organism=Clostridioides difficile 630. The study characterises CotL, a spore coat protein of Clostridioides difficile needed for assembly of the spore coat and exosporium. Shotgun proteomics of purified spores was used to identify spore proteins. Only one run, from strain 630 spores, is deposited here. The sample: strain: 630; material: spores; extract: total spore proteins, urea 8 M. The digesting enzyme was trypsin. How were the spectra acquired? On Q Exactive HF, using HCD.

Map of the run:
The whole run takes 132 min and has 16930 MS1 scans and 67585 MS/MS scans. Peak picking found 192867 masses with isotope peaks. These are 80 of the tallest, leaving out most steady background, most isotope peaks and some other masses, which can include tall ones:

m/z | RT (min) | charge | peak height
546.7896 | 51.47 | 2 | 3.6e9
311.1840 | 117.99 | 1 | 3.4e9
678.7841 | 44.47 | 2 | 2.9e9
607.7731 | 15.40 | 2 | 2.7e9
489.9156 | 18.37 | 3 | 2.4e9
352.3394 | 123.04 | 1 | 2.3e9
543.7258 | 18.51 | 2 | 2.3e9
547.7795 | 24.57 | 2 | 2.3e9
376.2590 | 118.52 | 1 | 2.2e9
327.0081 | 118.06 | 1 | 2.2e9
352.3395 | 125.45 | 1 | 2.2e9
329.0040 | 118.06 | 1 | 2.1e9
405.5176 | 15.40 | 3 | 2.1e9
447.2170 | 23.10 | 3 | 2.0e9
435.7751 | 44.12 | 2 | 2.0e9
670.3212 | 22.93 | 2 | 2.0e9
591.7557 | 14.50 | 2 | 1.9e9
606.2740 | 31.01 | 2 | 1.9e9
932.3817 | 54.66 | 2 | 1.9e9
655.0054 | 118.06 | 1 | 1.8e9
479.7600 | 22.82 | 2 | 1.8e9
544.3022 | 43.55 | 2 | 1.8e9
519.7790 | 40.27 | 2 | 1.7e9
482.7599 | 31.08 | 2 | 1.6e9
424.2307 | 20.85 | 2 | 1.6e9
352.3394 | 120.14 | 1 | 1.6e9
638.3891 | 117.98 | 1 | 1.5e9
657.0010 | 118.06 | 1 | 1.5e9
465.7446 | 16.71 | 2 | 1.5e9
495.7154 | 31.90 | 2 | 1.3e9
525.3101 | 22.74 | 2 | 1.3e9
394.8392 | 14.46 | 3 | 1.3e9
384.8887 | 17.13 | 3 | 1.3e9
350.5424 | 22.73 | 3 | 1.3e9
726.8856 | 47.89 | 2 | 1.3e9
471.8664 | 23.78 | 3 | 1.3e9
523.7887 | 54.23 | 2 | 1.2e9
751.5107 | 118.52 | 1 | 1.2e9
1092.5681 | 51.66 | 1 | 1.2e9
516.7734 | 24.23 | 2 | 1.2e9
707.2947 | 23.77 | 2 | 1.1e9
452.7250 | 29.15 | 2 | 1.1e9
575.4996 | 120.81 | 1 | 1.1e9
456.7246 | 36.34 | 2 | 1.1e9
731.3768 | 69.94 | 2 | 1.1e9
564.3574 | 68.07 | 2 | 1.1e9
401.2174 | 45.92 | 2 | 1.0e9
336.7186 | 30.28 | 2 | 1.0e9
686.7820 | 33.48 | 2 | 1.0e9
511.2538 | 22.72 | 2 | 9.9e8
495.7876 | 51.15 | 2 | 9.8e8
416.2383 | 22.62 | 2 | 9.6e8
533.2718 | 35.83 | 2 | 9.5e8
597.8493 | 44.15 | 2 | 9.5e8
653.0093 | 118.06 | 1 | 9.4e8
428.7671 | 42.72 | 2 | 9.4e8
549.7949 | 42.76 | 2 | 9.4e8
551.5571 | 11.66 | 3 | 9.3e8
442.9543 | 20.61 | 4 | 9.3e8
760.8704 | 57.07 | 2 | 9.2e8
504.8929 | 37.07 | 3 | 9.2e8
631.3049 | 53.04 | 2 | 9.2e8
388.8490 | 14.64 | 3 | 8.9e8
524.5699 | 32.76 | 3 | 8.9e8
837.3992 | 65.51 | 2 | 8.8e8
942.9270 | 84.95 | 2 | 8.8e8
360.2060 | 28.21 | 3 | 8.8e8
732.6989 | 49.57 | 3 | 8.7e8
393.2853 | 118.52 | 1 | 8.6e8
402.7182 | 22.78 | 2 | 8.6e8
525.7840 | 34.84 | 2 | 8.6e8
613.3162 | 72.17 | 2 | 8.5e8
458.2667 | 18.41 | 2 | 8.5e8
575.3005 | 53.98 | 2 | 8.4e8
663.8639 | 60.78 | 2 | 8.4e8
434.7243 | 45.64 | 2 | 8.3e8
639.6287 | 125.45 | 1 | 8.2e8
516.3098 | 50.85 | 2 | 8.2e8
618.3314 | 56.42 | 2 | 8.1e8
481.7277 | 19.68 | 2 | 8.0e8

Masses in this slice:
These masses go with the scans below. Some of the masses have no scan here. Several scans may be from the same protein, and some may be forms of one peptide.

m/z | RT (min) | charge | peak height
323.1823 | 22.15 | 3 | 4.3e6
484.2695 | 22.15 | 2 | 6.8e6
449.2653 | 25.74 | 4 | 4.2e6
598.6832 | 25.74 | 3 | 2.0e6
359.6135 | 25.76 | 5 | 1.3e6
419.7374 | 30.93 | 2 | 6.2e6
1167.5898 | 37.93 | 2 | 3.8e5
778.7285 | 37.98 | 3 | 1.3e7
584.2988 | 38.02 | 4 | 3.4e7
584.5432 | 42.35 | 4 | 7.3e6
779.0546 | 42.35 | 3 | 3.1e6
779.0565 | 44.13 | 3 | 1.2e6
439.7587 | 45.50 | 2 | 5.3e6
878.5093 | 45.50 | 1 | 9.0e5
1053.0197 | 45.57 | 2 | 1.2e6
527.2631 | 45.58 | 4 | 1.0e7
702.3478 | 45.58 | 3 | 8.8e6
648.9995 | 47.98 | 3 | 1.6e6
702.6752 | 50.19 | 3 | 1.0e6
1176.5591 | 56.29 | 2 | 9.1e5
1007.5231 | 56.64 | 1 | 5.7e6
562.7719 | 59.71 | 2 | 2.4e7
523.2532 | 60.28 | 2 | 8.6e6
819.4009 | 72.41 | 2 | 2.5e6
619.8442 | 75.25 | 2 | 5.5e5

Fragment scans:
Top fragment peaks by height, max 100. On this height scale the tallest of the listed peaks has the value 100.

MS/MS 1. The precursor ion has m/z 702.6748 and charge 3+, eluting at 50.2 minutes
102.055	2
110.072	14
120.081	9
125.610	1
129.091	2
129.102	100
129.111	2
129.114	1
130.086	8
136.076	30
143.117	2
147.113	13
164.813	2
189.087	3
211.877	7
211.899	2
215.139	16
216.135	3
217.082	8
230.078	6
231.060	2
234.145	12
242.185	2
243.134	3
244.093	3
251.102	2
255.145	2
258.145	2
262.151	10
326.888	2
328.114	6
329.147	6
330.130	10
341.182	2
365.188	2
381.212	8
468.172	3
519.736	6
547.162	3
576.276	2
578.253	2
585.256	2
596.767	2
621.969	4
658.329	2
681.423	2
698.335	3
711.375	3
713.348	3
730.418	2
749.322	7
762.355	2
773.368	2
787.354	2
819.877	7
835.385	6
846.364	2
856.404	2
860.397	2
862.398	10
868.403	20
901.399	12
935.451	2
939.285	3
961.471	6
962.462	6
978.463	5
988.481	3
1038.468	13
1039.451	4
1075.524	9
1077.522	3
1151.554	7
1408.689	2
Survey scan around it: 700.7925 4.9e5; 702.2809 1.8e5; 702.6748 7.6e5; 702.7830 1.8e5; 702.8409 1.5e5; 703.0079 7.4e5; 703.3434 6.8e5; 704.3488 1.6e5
Best candidate: EIKPN[Deamidated]DSAVLHNENYFSK [98%]
From: Glycosyl transferase, family 2 (CD630_33500, Q180J5)
Marked peaks: 102.055 is a1, 110.072 is imm H, 120.081 is imm F, 129.102 is y1-18, 130.086 is y1-17, 136.076 is imm Y, 147.113 is y1, 215.139 is a2, 216.135 is y2-18, 231.060 is internal-N[Deamidated]D, 234.145 is y2, 242.185 is internal-IK, 243.134 is b2, 244.093 is internal-NE, 258.145 is internal-SAV, 328.114 is internal-PN[Deamidated]D, 341.182 is internal-KPN[Deamidated], 381.212 is y3, 519.736 is y8^2, 576.276 is y9^2, 621.969 is y16^3, 658.329 is y5, 698.335 is b6, 762.355 is y13^2, 773.368 is b14-17^2, 787.354 is y6, 819.877 is y14^2, 856.404 is b8, 868.403 is y15^2, 901.399 is y7, 1038.468 is y8, 1151.554 is y9, 1408.689 is y12

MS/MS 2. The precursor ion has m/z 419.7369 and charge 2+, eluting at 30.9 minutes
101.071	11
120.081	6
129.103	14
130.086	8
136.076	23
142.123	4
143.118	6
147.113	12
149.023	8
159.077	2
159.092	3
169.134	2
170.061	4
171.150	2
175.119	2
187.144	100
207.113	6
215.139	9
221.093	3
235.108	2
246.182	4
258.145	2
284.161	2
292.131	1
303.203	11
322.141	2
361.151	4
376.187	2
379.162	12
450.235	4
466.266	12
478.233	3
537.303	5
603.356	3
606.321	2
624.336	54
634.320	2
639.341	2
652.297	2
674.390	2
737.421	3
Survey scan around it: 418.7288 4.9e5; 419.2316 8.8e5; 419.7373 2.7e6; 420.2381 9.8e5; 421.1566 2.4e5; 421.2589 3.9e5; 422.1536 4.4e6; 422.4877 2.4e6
Best candidate: TLSAYGVK [99%]
From: Phosphoglucomutase (pgmA, Q183L5)
Marked peaks: 129.103 is y1-18, 130.086 is y1-17, 136.076 is imm Y, 147.113 is y1, 159.077 is internal-SA, 187.144 is a2, 207.113 is internal-AY-28, 215.139 is b2, 221.093 is internal-YG, 235.108 is internal-AY, 246.182 is y2, 284.161 is b3-18, 292.131 is internal-AYG, 303.203 is y3, 322.141 is internal-SAY, 379.162 is internal-SAYG, 466.266 is y4, 537.303 is y5, 606.321 is y6-18, 624.336 is y6, 737.421 is y7

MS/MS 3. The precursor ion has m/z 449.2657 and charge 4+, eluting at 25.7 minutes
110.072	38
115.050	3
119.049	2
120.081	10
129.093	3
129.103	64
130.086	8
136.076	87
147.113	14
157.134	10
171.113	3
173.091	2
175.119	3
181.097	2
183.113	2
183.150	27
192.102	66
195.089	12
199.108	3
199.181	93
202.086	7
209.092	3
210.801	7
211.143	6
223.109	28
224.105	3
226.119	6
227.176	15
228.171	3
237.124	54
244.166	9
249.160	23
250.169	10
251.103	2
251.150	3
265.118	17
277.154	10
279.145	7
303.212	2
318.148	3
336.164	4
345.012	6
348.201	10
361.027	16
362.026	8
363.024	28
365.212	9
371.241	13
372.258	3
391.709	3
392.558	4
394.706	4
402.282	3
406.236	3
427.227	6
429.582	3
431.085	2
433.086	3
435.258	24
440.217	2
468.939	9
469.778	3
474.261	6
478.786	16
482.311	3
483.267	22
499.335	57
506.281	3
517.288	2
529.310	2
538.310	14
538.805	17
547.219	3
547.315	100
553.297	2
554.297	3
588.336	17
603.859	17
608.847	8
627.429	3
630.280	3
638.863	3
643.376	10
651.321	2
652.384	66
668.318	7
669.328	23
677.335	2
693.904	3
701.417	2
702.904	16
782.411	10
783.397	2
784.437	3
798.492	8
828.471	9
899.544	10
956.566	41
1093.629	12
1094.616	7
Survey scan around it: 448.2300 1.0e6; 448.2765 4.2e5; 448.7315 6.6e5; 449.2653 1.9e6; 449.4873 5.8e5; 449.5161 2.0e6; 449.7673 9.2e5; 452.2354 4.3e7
Best candidate: IIYTPIHGTGNKPVRK [99%]
From: Phosphoglucomutase (pgmA, Q183L5)
Marked peaks: 110.072 is imm H, 129.103 is y1-18, 130.086 is y1-17, 136.076 is imm Y, 147.113 is y1, 171.113 is internal-TP-28, 181.097 is internal-TP-18, 183.150 is internal-PI-28, 195.089 is internal-HG, 199.108 is internal-TP, 199.181 is a2, 211.143 is internal-PI, 227.176 is b2, 237.124 is internal-YT-28, 249.160 is internal-IY-28, 250.169 is y4^2, 251.150 is internal-IH, 265.118 is internal-YT, 277.154 is internal-IY, 303.212 is y2, 348.201 is internal-PIH, 365.212 is y10^3, 371.241 is y6^2, 402.282 is y3, 435.258 is y12^3, 468.939 is y13^3, 469.778 is y9-18^2, 478.786 is y9^2, 482.311 is y4-17, 499.335 is y4, 538.310 is y10-18^2, 538.805 is y10-17^2, 547.315 is y10^2, 588.336 is b5, 603.859 is y11^2, 627.429 is y5, 643.376 is y12-18^2, 652.384 is y12^2, 693.904 is y13-18^2, 701.417 is b6, 702.904 is y13^2, 784.437 is y14^2, 798.492 is y7, 899.544 is y8, 956.566 is y9, 1093.629 is y10

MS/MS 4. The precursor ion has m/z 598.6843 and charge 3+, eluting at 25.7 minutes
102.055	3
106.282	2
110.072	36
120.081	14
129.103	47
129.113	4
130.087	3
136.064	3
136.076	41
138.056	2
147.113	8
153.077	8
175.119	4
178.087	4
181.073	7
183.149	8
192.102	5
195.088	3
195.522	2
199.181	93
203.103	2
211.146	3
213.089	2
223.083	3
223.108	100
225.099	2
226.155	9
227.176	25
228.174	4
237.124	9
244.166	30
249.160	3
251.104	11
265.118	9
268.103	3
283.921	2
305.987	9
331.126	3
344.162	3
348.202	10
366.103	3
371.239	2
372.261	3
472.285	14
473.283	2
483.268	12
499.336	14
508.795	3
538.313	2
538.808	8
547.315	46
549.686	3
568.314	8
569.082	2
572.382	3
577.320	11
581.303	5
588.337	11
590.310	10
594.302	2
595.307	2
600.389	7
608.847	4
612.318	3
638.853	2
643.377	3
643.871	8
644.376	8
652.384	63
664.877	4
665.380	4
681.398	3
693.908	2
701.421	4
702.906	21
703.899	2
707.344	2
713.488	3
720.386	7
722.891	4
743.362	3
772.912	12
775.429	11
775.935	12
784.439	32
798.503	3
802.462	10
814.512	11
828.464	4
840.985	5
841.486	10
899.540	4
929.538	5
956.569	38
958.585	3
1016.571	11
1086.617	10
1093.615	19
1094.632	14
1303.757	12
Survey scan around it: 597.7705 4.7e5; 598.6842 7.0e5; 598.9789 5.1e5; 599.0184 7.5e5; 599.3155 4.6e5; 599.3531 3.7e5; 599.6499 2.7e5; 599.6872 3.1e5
Same neutral mass as scan 3, in a different charge state and at about the same time. The peaks in common include scan 3's y7, y8, y9, y10, y10^2, y12^2, y13^2 and y14^2.
Best candidate: IIYTPIHGTGNKPVRK [99%]
From: Phosphoglucomutase (pgmA, Q183L5)
Marked peaks: 110.072 is imm H, 129.103 is y1-18, 129.113 is imm R, 130.087 is y1-17, 136.076 is imm Y, 147.113 is y1, 183.149 is internal-PI-28, 195.088 is internal-HG, 199.181 is a2, 211.146 is internal-PI, 226.155 is internal-KP, 227.176 is b2, 237.124 is internal-YT-28, 265.118 is internal-YT, 348.202 is internal-PIH, 371.239 is y6^2, 473.283 is b4-18, 499.336 is y4, 538.313 is y10-18^2, 538.808 is y10-17^2, 547.315 is y10^2, 588.337 is b5, 643.377 is y12-18^2, 643.871 is y12-17^2, 644.376 is y12-17^2 13C, 652.384 is y12^2, 693.908 is y13-18^2, 701.421 is b6, 702.906 is y13^2, 775.429 is y14-18^2, 775.935 is y14-17^2, 784.439 is y14^2, 798.503 is y7, 840.985 is y15^2, 899.540 is y8, 956.569 is y9, 1093.615 is y10, 1303.757 is y12

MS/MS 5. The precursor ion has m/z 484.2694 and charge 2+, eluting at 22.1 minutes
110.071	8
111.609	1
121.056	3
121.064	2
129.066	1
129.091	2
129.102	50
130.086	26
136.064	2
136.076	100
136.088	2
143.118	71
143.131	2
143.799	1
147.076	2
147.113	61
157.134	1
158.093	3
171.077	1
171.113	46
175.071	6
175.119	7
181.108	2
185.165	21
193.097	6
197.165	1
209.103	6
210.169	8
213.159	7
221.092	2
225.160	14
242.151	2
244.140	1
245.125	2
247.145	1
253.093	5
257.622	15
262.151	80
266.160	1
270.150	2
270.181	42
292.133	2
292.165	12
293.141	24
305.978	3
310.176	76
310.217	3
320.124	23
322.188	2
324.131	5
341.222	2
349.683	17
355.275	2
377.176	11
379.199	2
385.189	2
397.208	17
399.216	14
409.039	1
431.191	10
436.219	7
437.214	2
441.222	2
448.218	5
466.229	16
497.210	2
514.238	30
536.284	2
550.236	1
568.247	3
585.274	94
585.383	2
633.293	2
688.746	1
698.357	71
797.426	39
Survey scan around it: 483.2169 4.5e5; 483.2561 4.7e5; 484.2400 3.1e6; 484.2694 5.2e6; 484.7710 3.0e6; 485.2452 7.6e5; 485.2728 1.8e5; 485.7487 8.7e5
Best candidate: GIVIAHDSR [99%]
From: Phosphoglucomutase (pgmA, Q183L5)
Marked peaks: 110.071 is imm H, 143.118 is a2, 158.093 is y1-17, 171.113 is b2, 175.119 is y1, 181.108 is internal-AH-28, 185.165 is internal-IV-28, 209.103 is internal-AH, 213.159 is internal-IV, 244.140 is y2-18, 245.125 is y2-17, 253.093 is internal-HD, 257.622 is y4^2, 262.151 is y2, 270.181 is b3, 293.141 is y5^2, 322.188 is internal-IAH, 324.131 is internal-AHD, 349.683 is y6^2, 377.176 is y3, 399.216 is y7^2, 437.214 is internal-IAHD, 497.210 is y4-17, 514.238 is y4, 568.247 is y5-17, 585.274 is y5, 698.357 is y6, 797.426 is y7

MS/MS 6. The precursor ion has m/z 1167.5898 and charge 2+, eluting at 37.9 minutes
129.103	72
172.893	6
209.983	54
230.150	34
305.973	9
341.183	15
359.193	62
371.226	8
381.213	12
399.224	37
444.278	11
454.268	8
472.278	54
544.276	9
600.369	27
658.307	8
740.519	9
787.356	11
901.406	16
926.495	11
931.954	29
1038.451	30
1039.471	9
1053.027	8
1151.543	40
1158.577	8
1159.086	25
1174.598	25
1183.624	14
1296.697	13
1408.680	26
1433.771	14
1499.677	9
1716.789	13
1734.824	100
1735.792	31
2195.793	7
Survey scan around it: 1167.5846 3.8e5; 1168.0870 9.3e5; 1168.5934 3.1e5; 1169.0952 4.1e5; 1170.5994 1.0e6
Compared with scan 1, the neutral mass is about 228.16 Da heavier. The peaks in common include scan 1's y3, y6, y7, y8, y9 and y12. Moved by the same mass: that scan's b6 to 926.495 (b8 here).
Best candidate: TKEIKPNDSAVLHNENYFSK [99%]
From: Glycosyl transferase, family 2 (CD630_33500, Q180J5)
Marked peaks: 129.103 is y1-18, 230.150 is b2, 341.183 is b3-18, 359.193 is b3, 371.226 is internal-KEI, 381.213 is y3, 444.278 is a4, 454.268 is b4-18, 472.278 is b4, 544.276 is y4, 600.369 is b5, 658.307 is y5, 787.356 is y6, 901.406 is y7, 926.495 is b8, 931.954 is y16^2, 1038.451 is y8, 1053.027 is y18^2, 1151.543 is y9, 1158.577 is precursor-18^2, 1159.086 is precursor-17^2, 1183.624 is b11, 1296.697 is b12, 1408.680 is y12, 1433.771 is b13, 1716.789 is y15-18, 1734.824 is y15

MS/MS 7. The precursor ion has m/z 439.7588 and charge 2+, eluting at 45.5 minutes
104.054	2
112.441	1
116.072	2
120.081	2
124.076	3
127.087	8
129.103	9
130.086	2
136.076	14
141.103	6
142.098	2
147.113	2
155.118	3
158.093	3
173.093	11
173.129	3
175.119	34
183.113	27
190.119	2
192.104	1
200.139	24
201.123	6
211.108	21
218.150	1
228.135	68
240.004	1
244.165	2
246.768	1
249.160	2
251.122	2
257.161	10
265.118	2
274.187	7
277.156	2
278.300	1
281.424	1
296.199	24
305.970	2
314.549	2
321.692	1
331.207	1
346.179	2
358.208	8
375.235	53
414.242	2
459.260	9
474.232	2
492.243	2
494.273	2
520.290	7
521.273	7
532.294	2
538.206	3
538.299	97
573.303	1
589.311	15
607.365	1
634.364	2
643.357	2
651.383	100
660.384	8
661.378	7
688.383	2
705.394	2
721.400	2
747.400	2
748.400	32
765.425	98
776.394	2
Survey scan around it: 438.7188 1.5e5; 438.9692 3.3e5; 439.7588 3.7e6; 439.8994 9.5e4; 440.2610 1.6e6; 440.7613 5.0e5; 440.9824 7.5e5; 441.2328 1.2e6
Best candidate: INIYTVR [99%]
From: Phosphoglucomutase (pgmA, Q183L5)
Marked peaks: 136.076 is imm Y, 158.093 is y1-17, 173.129 is internal-TV-28, 175.119 is y1, 183.113 is internal-TV-18, 200.139 is a2, 201.123 is internal-TV, 211.108 is b2-17, 228.135 is b2, 249.160 is internal-IY-28, 257.161 is y2-17, 265.118 is internal-YT, 274.187 is y2, 277.156 is internal-IY, 358.208 is y3-17, 375.235 is y3, 492.243 is internal-NIYT, 520.290 is y4-18, 521.273 is y4-17, 538.299 is y4, 651.383 is y5, 748.400 is y6-17, 765.425 is y6

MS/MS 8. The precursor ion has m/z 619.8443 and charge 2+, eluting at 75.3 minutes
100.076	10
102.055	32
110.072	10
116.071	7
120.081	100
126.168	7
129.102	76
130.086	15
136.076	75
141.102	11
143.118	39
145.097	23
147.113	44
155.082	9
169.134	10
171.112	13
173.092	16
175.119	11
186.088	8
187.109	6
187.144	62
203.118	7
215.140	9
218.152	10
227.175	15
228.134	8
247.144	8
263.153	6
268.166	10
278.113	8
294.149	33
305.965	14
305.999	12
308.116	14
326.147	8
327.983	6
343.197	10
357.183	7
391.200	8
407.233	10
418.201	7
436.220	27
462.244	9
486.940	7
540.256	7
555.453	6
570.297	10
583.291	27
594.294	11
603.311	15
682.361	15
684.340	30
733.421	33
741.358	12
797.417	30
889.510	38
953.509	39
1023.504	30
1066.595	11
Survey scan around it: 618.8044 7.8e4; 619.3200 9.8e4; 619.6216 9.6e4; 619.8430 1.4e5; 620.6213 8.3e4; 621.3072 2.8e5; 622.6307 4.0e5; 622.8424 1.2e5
Best candidate: ATLGVLNYIM[Oxidation]K [99%]
From: Phosphoglucomutase (pgmA, Q183L5)
Marked peaks: 129.102 is y1-18, 130.086 is y1-17, 136.076 is imm Y, 145.097 is a2, 147.113 is y1, 155.082 is b2-18, 173.092 is b2, 268.166 is b3-18, 294.149 is y2, 343.197 is b4, 391.200 is internal-LNY, 407.233 is y3, 570.297 is y4, 684.340 is y5, 733.421 is y6-64, 797.417 is y6, 889.510 is y8-64, 953.509 is y8, 1066.595 is y9

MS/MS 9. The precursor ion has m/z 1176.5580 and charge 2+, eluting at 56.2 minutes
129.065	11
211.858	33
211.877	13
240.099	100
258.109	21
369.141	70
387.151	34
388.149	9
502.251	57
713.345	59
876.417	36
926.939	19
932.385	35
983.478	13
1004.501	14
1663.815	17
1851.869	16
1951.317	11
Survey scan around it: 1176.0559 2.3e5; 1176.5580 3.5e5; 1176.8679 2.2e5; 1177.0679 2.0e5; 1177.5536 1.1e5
Best candidate: EQELPDSNFSTVKYPNPEEK at M+1 [85%]
From: Phosphoglucomutase (pgmA, Q183L5)
Marked peaks: 240.099 is b2-18, 258.109 is b2, 369.141 is b3-18, 387.151 is b3, 502.251 is y4, 713.345 is y6, 876.417 is y7, 1004.501 is y8, 1851.869 is y16

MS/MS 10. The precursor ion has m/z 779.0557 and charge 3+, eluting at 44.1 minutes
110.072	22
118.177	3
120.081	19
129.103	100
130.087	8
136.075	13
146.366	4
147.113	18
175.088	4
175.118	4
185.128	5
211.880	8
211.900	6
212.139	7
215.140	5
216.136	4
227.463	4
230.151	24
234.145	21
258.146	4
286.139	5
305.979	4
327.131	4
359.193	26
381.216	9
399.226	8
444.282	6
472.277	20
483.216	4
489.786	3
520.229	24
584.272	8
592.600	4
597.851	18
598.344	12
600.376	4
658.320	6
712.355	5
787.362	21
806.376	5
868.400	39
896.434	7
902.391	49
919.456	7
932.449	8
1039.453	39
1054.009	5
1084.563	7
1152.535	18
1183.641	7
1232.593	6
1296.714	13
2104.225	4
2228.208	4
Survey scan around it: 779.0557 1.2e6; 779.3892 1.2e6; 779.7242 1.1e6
Compared with scan 6, this peptide measures about 0.98 Da heavier. Shared peaks include that scan's b3, b4, b5, b11, b12, y3, y5 and y6. Shifted by that mass, divided by the ion's charge: scan 6's y7 to 902.391, y8 to 1039.453, y9 to 1152.535, y16^2 to 932.449.
Best candidate: TKEIKPNDSAVLHN[Deamidated]ENYFSK [99%]
From: Glycosyl transferase, family 2 (CD630_33500, Q180J5)
Marked peaks: 110.072 is imm H, 120.081 is imm F, 129.103 is y1-18, 130.087 is y1-17, 136.075 is imm Y, 147.113 is y1, 212.139 is b2-18, 216.136 is y2-18, 230.151 is b2, 234.145 is y2, 258.146 is internal-KE, 327.131 is internal-PND, 359.193 is b3, 381.216 is y3, 444.282 is a4, 472.277 is b4, 520.229 is y8^2, 584.272 is internal-PNDSAV, 600.376 is b5, 658.320 is y5, 787.362 is y6, 868.400 is y15^2, 902.391 is y7, 932.449 is y16^2, 1039.453 is y8, 1084.563 is b10, 1152.535 is y9, 1183.641 is b11, 1296.714 is b12

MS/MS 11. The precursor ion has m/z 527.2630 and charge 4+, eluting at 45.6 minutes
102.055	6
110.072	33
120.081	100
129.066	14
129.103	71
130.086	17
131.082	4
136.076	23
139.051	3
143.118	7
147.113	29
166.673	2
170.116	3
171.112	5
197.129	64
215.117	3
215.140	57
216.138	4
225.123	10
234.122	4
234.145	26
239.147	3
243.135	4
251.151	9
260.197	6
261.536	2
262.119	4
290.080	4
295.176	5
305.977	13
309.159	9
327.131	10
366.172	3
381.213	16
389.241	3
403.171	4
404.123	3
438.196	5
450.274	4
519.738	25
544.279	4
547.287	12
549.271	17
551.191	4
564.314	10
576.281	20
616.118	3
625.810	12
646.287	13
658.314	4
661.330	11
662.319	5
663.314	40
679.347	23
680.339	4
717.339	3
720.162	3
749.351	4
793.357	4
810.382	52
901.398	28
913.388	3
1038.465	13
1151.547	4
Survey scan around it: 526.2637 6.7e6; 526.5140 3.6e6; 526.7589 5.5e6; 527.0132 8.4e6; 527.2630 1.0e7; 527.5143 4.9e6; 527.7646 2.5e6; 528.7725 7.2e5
Best candidate: EIKPNDSAVLHNENYFSK at M+1 [99%]
From: Glycosyl transferase, family 2 (CD630_33500, Q180J5)
Marked peaks: 102.055 is a1, 110.072 is imm H, 120.081 is imm F, 129.103 is y1-18, 130.086 is y1-17, 136.076 is imm Y, 143.118 is internal-AV-28, 147.113 is y1, 171.112 is internal-AV, 215.140 is a2, 216.138 is y2-18, 225.123 is b2-18, 234.145 is y2, 243.135 is b2, 251.151 is internal-LH, 327.131 is internal-PND, 381.213 is y3, 450.274 is b4-18, 519.738 is y8^2, 544.279 is y4, 564.314 is b5-18, 576.281 is y9^2, 625.810 is y10^2, 658.314 is y5, 661.330 is y11^2, 679.347 is b6-18, 810.382 is y14-18^2, 901.398 is y7, 1038.465 is y8, 1151.547 is y9

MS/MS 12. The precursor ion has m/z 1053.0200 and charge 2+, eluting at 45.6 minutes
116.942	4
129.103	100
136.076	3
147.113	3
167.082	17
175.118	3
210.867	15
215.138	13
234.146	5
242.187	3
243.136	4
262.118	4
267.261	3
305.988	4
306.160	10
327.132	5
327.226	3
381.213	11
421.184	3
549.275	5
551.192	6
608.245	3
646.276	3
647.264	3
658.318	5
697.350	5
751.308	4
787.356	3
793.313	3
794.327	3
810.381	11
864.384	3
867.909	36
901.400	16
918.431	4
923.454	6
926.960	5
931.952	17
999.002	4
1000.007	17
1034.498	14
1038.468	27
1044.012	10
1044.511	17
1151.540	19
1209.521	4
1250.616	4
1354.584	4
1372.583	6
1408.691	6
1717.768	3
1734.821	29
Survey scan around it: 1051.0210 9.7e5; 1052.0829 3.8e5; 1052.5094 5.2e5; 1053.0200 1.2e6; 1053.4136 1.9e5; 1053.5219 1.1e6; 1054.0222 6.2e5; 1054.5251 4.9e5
Relative to scan 1, the neutral mass is about 0.98 Da lighter. The peaks in common include scan 1's y2, y3, y5, y6, y7, y8, y9 and y12. Shifted by that mass, divided by the ion's charge: that scan's b6 to 697.350, y15^2 to 867.909.
Best candidate: EIKPNDSAVLHNENYFSK [99%]
From: Glycosyl transferase, family 2 (CD630_33500, Q180J5)
Marked peaks: 129.103 is y1-18, 136.076 is imm Y, 147.113 is y1, 215.138 is a2, 234.146 is y2, 242.187 is internal-IK, 243.136 is b2, 327.132 is internal-PND, 381.213 is y3, 658.318 is y5, 697.350 is b6, 787.356 is y6, 810.381 is y14-18^2, 867.909 is y15^2, 901.400 is y7, 923.454 is y16-17^2, 931.952 is y16^2, 1038.468 is y8, 1044.012 is precursor-18^2, 1044.511 is precursor-17^2, 1151.540 is y9, 1250.616 is y10, 1408.691 is y12, 1717.768 is y15-17, 1734.821 is y15

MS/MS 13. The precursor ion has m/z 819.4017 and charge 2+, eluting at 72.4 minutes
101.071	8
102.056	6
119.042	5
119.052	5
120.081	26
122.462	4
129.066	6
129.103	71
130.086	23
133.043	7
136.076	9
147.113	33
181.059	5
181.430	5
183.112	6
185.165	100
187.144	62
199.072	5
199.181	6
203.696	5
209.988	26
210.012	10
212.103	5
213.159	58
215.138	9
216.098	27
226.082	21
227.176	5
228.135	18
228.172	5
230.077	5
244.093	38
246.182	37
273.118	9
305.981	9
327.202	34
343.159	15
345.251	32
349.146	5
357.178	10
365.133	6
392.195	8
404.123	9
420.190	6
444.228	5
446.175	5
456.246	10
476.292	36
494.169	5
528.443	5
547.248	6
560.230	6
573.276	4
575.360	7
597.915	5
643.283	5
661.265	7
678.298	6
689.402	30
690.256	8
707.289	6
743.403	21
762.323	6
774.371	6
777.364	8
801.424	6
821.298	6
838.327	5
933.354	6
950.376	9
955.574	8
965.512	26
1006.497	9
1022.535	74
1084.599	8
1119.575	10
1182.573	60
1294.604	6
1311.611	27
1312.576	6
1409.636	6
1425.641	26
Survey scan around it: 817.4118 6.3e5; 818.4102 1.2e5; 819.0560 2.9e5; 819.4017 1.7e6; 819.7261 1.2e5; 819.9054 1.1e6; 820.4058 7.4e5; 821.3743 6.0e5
Best candidate: VLNEC[Carbamidomethyl]GFENVMVVK [99%]
From: Phosphoglucomutase (pgmA, Q183L5)
Marked peaks: 102.056 is imm E, 120.081 is imm F, 129.103 is y1-18, 130.086 is y1-17, 133.043 is imm C(cam), 147.113 is y1, 185.165 is a2, 213.159 is b2, 216.098 is internal-NE-28, 226.082 is internal-NE-18, 228.135 is internal-LN, 228.172 is y2-18, 244.093 is internal-NE, 246.182 is y2, 327.202 is b3, 343.159 is internal-ENV, 345.251 is y3, 357.178 is internal-LNE, 404.123 is internal-NEC[Carbamidomethyl], 444.228 is internal-NVMV, 456.246 is b4, 476.292 is y4, 494.169 is internal-EC[Carbamidomethyl]GF, 575.360 is y5, 689.402 is y6, 801.424 is y7-17, 965.512 is y8, 1022.535 is y9, 1182.573 is y10, 1311.611 is y11, 1425.641 is y12

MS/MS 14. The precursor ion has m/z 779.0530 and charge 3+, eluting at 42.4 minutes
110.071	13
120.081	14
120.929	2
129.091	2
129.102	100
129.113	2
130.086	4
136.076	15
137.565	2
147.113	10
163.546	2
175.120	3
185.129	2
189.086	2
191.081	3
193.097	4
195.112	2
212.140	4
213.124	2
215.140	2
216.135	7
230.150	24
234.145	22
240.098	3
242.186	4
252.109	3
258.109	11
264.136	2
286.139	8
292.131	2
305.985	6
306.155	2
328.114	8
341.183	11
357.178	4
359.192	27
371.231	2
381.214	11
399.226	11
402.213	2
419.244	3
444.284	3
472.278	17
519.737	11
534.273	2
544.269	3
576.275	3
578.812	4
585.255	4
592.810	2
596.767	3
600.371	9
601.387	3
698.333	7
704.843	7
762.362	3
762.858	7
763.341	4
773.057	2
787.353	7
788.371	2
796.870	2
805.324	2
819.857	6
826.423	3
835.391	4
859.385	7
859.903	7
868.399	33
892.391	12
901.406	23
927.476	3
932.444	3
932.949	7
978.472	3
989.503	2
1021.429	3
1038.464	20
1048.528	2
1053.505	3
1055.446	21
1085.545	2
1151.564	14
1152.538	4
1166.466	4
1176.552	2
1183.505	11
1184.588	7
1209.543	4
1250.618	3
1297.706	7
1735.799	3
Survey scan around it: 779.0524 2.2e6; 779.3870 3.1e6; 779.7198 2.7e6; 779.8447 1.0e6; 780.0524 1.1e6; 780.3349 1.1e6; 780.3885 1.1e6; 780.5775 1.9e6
Same precursor as scan 10, but 2 min earlier. A modification may sit on another residue here, which would move the fragments between the two sites. The peaks in common include scan 10's b4, b5, y1, y2, y3, y6, y15^2 and y16^2.
Best candidate: TKEIKPN[Deamidated]DSAVLHNENYFSK [95%]
From: Glycosyl transferase, family 2 (CD630_33500, Q180J5)
Marked peaks: 110.071 is imm H, 120.081 is imm F, 129.102 is y1-18, 130.086 is y1-17, 136.076 is imm Y, 147.113 is y1, 212.140 is b2-18, 213.124 is b2-17, 216.135 is y2-18, 230.150 is b2, 234.145 is y2, 242.186 is internal-IK, 252.109 is internal-HN, 328.114 is internal-PN[Deamidated]D, 341.183 is b3-18, 359.192 is b3, 371.231 is internal-KEI, 381.214 is y3, 444.284 is a4, 472.278 is b4, 519.737 is y8^2, 534.273 is b10-18^2, 544.269 is y4, 576.275 is y9^2, 585.255 is internal-PN[Deamidated]DSAV, 592.810 is b11^2, 600.371 is b5, 704.843 is y12^2, 762.362 is y13^2, 773.057 is precursor-18^3, 787.353 is y6, 859.385 is y15-18^2, 868.399 is y15^2, 901.406 is y7, 927.476 is b8, 932.444 is y16^2, 1021.429 is y8-17, 1038.464 is y8, 1053.505 is y18^2, 1085.545 is b10, 1151.564 is y9, 1250.618 is y10, 1297.706 is b12, 1735.799 is y15

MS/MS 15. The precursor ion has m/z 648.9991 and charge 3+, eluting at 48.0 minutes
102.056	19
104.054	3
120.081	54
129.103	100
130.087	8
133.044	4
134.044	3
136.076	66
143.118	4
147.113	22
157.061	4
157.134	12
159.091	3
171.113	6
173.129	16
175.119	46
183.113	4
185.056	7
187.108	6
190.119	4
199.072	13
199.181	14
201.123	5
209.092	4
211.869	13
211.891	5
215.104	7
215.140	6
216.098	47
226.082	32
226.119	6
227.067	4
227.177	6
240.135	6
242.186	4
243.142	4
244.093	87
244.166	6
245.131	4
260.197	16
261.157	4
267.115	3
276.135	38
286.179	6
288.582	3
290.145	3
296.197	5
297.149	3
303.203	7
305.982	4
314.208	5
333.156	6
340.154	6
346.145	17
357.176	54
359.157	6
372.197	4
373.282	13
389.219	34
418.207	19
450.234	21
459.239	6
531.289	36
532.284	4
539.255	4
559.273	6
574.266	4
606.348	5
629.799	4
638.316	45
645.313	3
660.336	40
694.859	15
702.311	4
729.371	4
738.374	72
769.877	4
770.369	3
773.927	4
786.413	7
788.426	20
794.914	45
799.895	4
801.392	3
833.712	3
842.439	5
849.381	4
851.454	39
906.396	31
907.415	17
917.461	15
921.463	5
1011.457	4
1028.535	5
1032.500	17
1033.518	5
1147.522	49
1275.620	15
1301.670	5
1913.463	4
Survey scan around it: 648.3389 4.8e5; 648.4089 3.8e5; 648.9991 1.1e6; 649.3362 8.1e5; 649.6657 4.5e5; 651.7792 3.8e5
Best candidate: NELLSIKDDEKEIQDR [99%]
From: Phosphoglucomutase (pgmA, Q183L5)
Marked peaks: 102.056 is imm E, 173.129 is internal-LS-28, 175.119 is y1, 183.113 is internal-LS-18, 199.181 is internal-LL-28, 201.123 is internal-LS, 216.098 is a2, 226.082 is b2-18, 227.067 is b2-17, 227.177 is internal-LL, 242.186 is internal-IK, 244.093 is b2, 290.145 is y2, 296.197 is internal-LLS-18, 314.208 is internal-LLS, 340.154 is b3-17, 357.176 is b3, 359.157 is internal-KDD, 418.207 is y3, 450.234 is y7-18^2, 459.239 is y7^2, 531.289 is y4, 574.266 is y9^2, 629.799 is y10-17^2, 638.316 is y10^2, 660.336 is y5, 694.859 is y11^2, 729.371 is y12-18^2, 738.374 is y12^2, 786.413 is y13-17^2, 788.426 is y6, 794.914 is y13^2, 842.439 is y14-18^2, 851.454 is y14^2, 917.461 is y7, 1028.535 is b9, 1032.500 is y8, 1147.522 is y9, 1275.620 is y10

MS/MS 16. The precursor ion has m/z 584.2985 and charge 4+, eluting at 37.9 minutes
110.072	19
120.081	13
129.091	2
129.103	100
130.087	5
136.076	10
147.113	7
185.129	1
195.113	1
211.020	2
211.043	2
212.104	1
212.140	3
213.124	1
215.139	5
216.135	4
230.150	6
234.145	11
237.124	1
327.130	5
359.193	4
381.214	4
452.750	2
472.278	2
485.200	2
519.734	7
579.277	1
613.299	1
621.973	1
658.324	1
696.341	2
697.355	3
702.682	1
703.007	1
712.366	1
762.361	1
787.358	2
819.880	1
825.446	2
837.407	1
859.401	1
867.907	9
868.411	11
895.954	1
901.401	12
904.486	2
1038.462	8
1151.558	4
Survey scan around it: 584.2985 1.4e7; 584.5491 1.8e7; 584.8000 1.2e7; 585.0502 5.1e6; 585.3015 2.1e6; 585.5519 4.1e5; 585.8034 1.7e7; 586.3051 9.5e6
Same neutral mass as scan 6, in a different charge state and at about the same time. Shared peaks include that scan's b2, b3, b4, y3, y6, y7, y8 and y9.
Best candidate: TKEIKPNDSAVLHNENYFSK [99%]
From: Glycosyl transferase, family 2 (CD630_33500, Q180J5)
Marked peaks: 110.072 is imm H, 120.081 is imm F, 129.103 is y1-18, 130.087 is y1-17, 136.076 is imm Y, 147.113 is y1, 212.104 is internal-PN, 212.140 is b2-18, 213.124 is b2-17, 216.135 is y2-18, 230.150 is b2, 234.145 is y2, 327.130 is internal-PND, 359.193 is b3, 381.214 is y3, 472.278 is b4, 485.200 is internal-PNDSA, 519.734 is y8^2, 658.324 is y5, 696.341 is y12-17^2, 762.361 is y13^2, 787.358 is y6, 859.401 is y15-17^2, 867.907 is y15^2, 868.411 is y15^2 13C, 895.954 is b16^2, 901.401 is y7, 1038.462 is y8, 1151.558 is y9

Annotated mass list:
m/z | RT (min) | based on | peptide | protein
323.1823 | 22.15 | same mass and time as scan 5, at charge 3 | GIVIAHDSR | pgmA
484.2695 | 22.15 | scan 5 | GIVIAHDSR | pgmA
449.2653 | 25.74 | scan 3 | IIYTPIHGTGNKPVRK | pgmA
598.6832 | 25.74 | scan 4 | IIYTPIHGTGNKPVRK | pgmA
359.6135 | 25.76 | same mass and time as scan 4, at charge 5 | IIYTPIHGTGNKPVRK | pgmA
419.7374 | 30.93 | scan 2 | TLSAYGVK | pgmA
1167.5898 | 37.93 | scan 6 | TKEIKPNDSAVLHNENYFSK | Glycosyl transferase, family 2 (Q180J5)
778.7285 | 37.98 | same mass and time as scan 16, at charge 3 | TKEIKPNDSAVLHNENYFSK | Glycosyl transferase, family 2 (Q180J5)
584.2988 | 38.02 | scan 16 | TKEIKPNDSAVLHNENYFSK | Glycosyl transferase, family 2 (Q180J5)
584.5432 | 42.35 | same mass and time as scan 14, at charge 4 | TKEIKPN[Deamidated]DSAVLHNENYFSK | Glycosyl transferase, family 2 (Q180J5)
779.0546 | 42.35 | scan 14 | TKEIKPN[Deamidated]DSAVLHNENYFSK | Glycosyl transferase, family 2 (Q180J5)
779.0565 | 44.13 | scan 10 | TKEIKPNDSAVLHN[Deamidated]ENYFSK | Glycosyl transferase, family 2 (Q180J5)
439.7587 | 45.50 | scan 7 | INIYTVR | pgmA
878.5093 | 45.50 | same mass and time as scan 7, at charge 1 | INIYTVR | pgmA
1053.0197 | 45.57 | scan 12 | EIKPNDSAVLHNENYFSK | Glycosyl transferase, family 2 (Q180J5)
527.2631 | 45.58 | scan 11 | EIKPNDSAVLHNENYFSK at M+1 | Glycosyl transferase, family 2 (Q180J5)
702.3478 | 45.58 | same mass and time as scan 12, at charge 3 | EIKPNDSAVLHNENYFSK | Glycosyl transferase, family 2 (Q180J5)
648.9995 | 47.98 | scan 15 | NELLSIKDDEKEIQDR | pgmA
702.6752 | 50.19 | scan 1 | EIKPN[Deamidated]DSAVLHNENYFSK | Glycosyl transferase, family 2 (Q180J5)
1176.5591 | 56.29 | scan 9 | EQELPDSNFSTVKYPNPEEK at M+1 | pgmA
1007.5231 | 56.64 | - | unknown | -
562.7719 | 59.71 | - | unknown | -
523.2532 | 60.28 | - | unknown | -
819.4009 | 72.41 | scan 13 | VLNEC[Carbamidomethyl]GFENVMVVK | pgmA
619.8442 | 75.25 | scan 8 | ATLGVLNYIM[Oxidation]K | pgmA

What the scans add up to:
- Scans 1, 6, 10, 11, 12, 14 and 16: 2 peptides of Glycosyl transferase, family 2 (CD630_33500, Q180J5). These scans cover residues 335-354 of its 358 residues.
- Scans 2, 3, 4, 5, 7, 8, 9, 13 and 15: 8 peptides of Phosphoglucomutase (pgmA, Q183L5). These scans cover residues 22-37, 60-66, 68-78, 88-96, 109-116 and 235-284 of its 568 residues.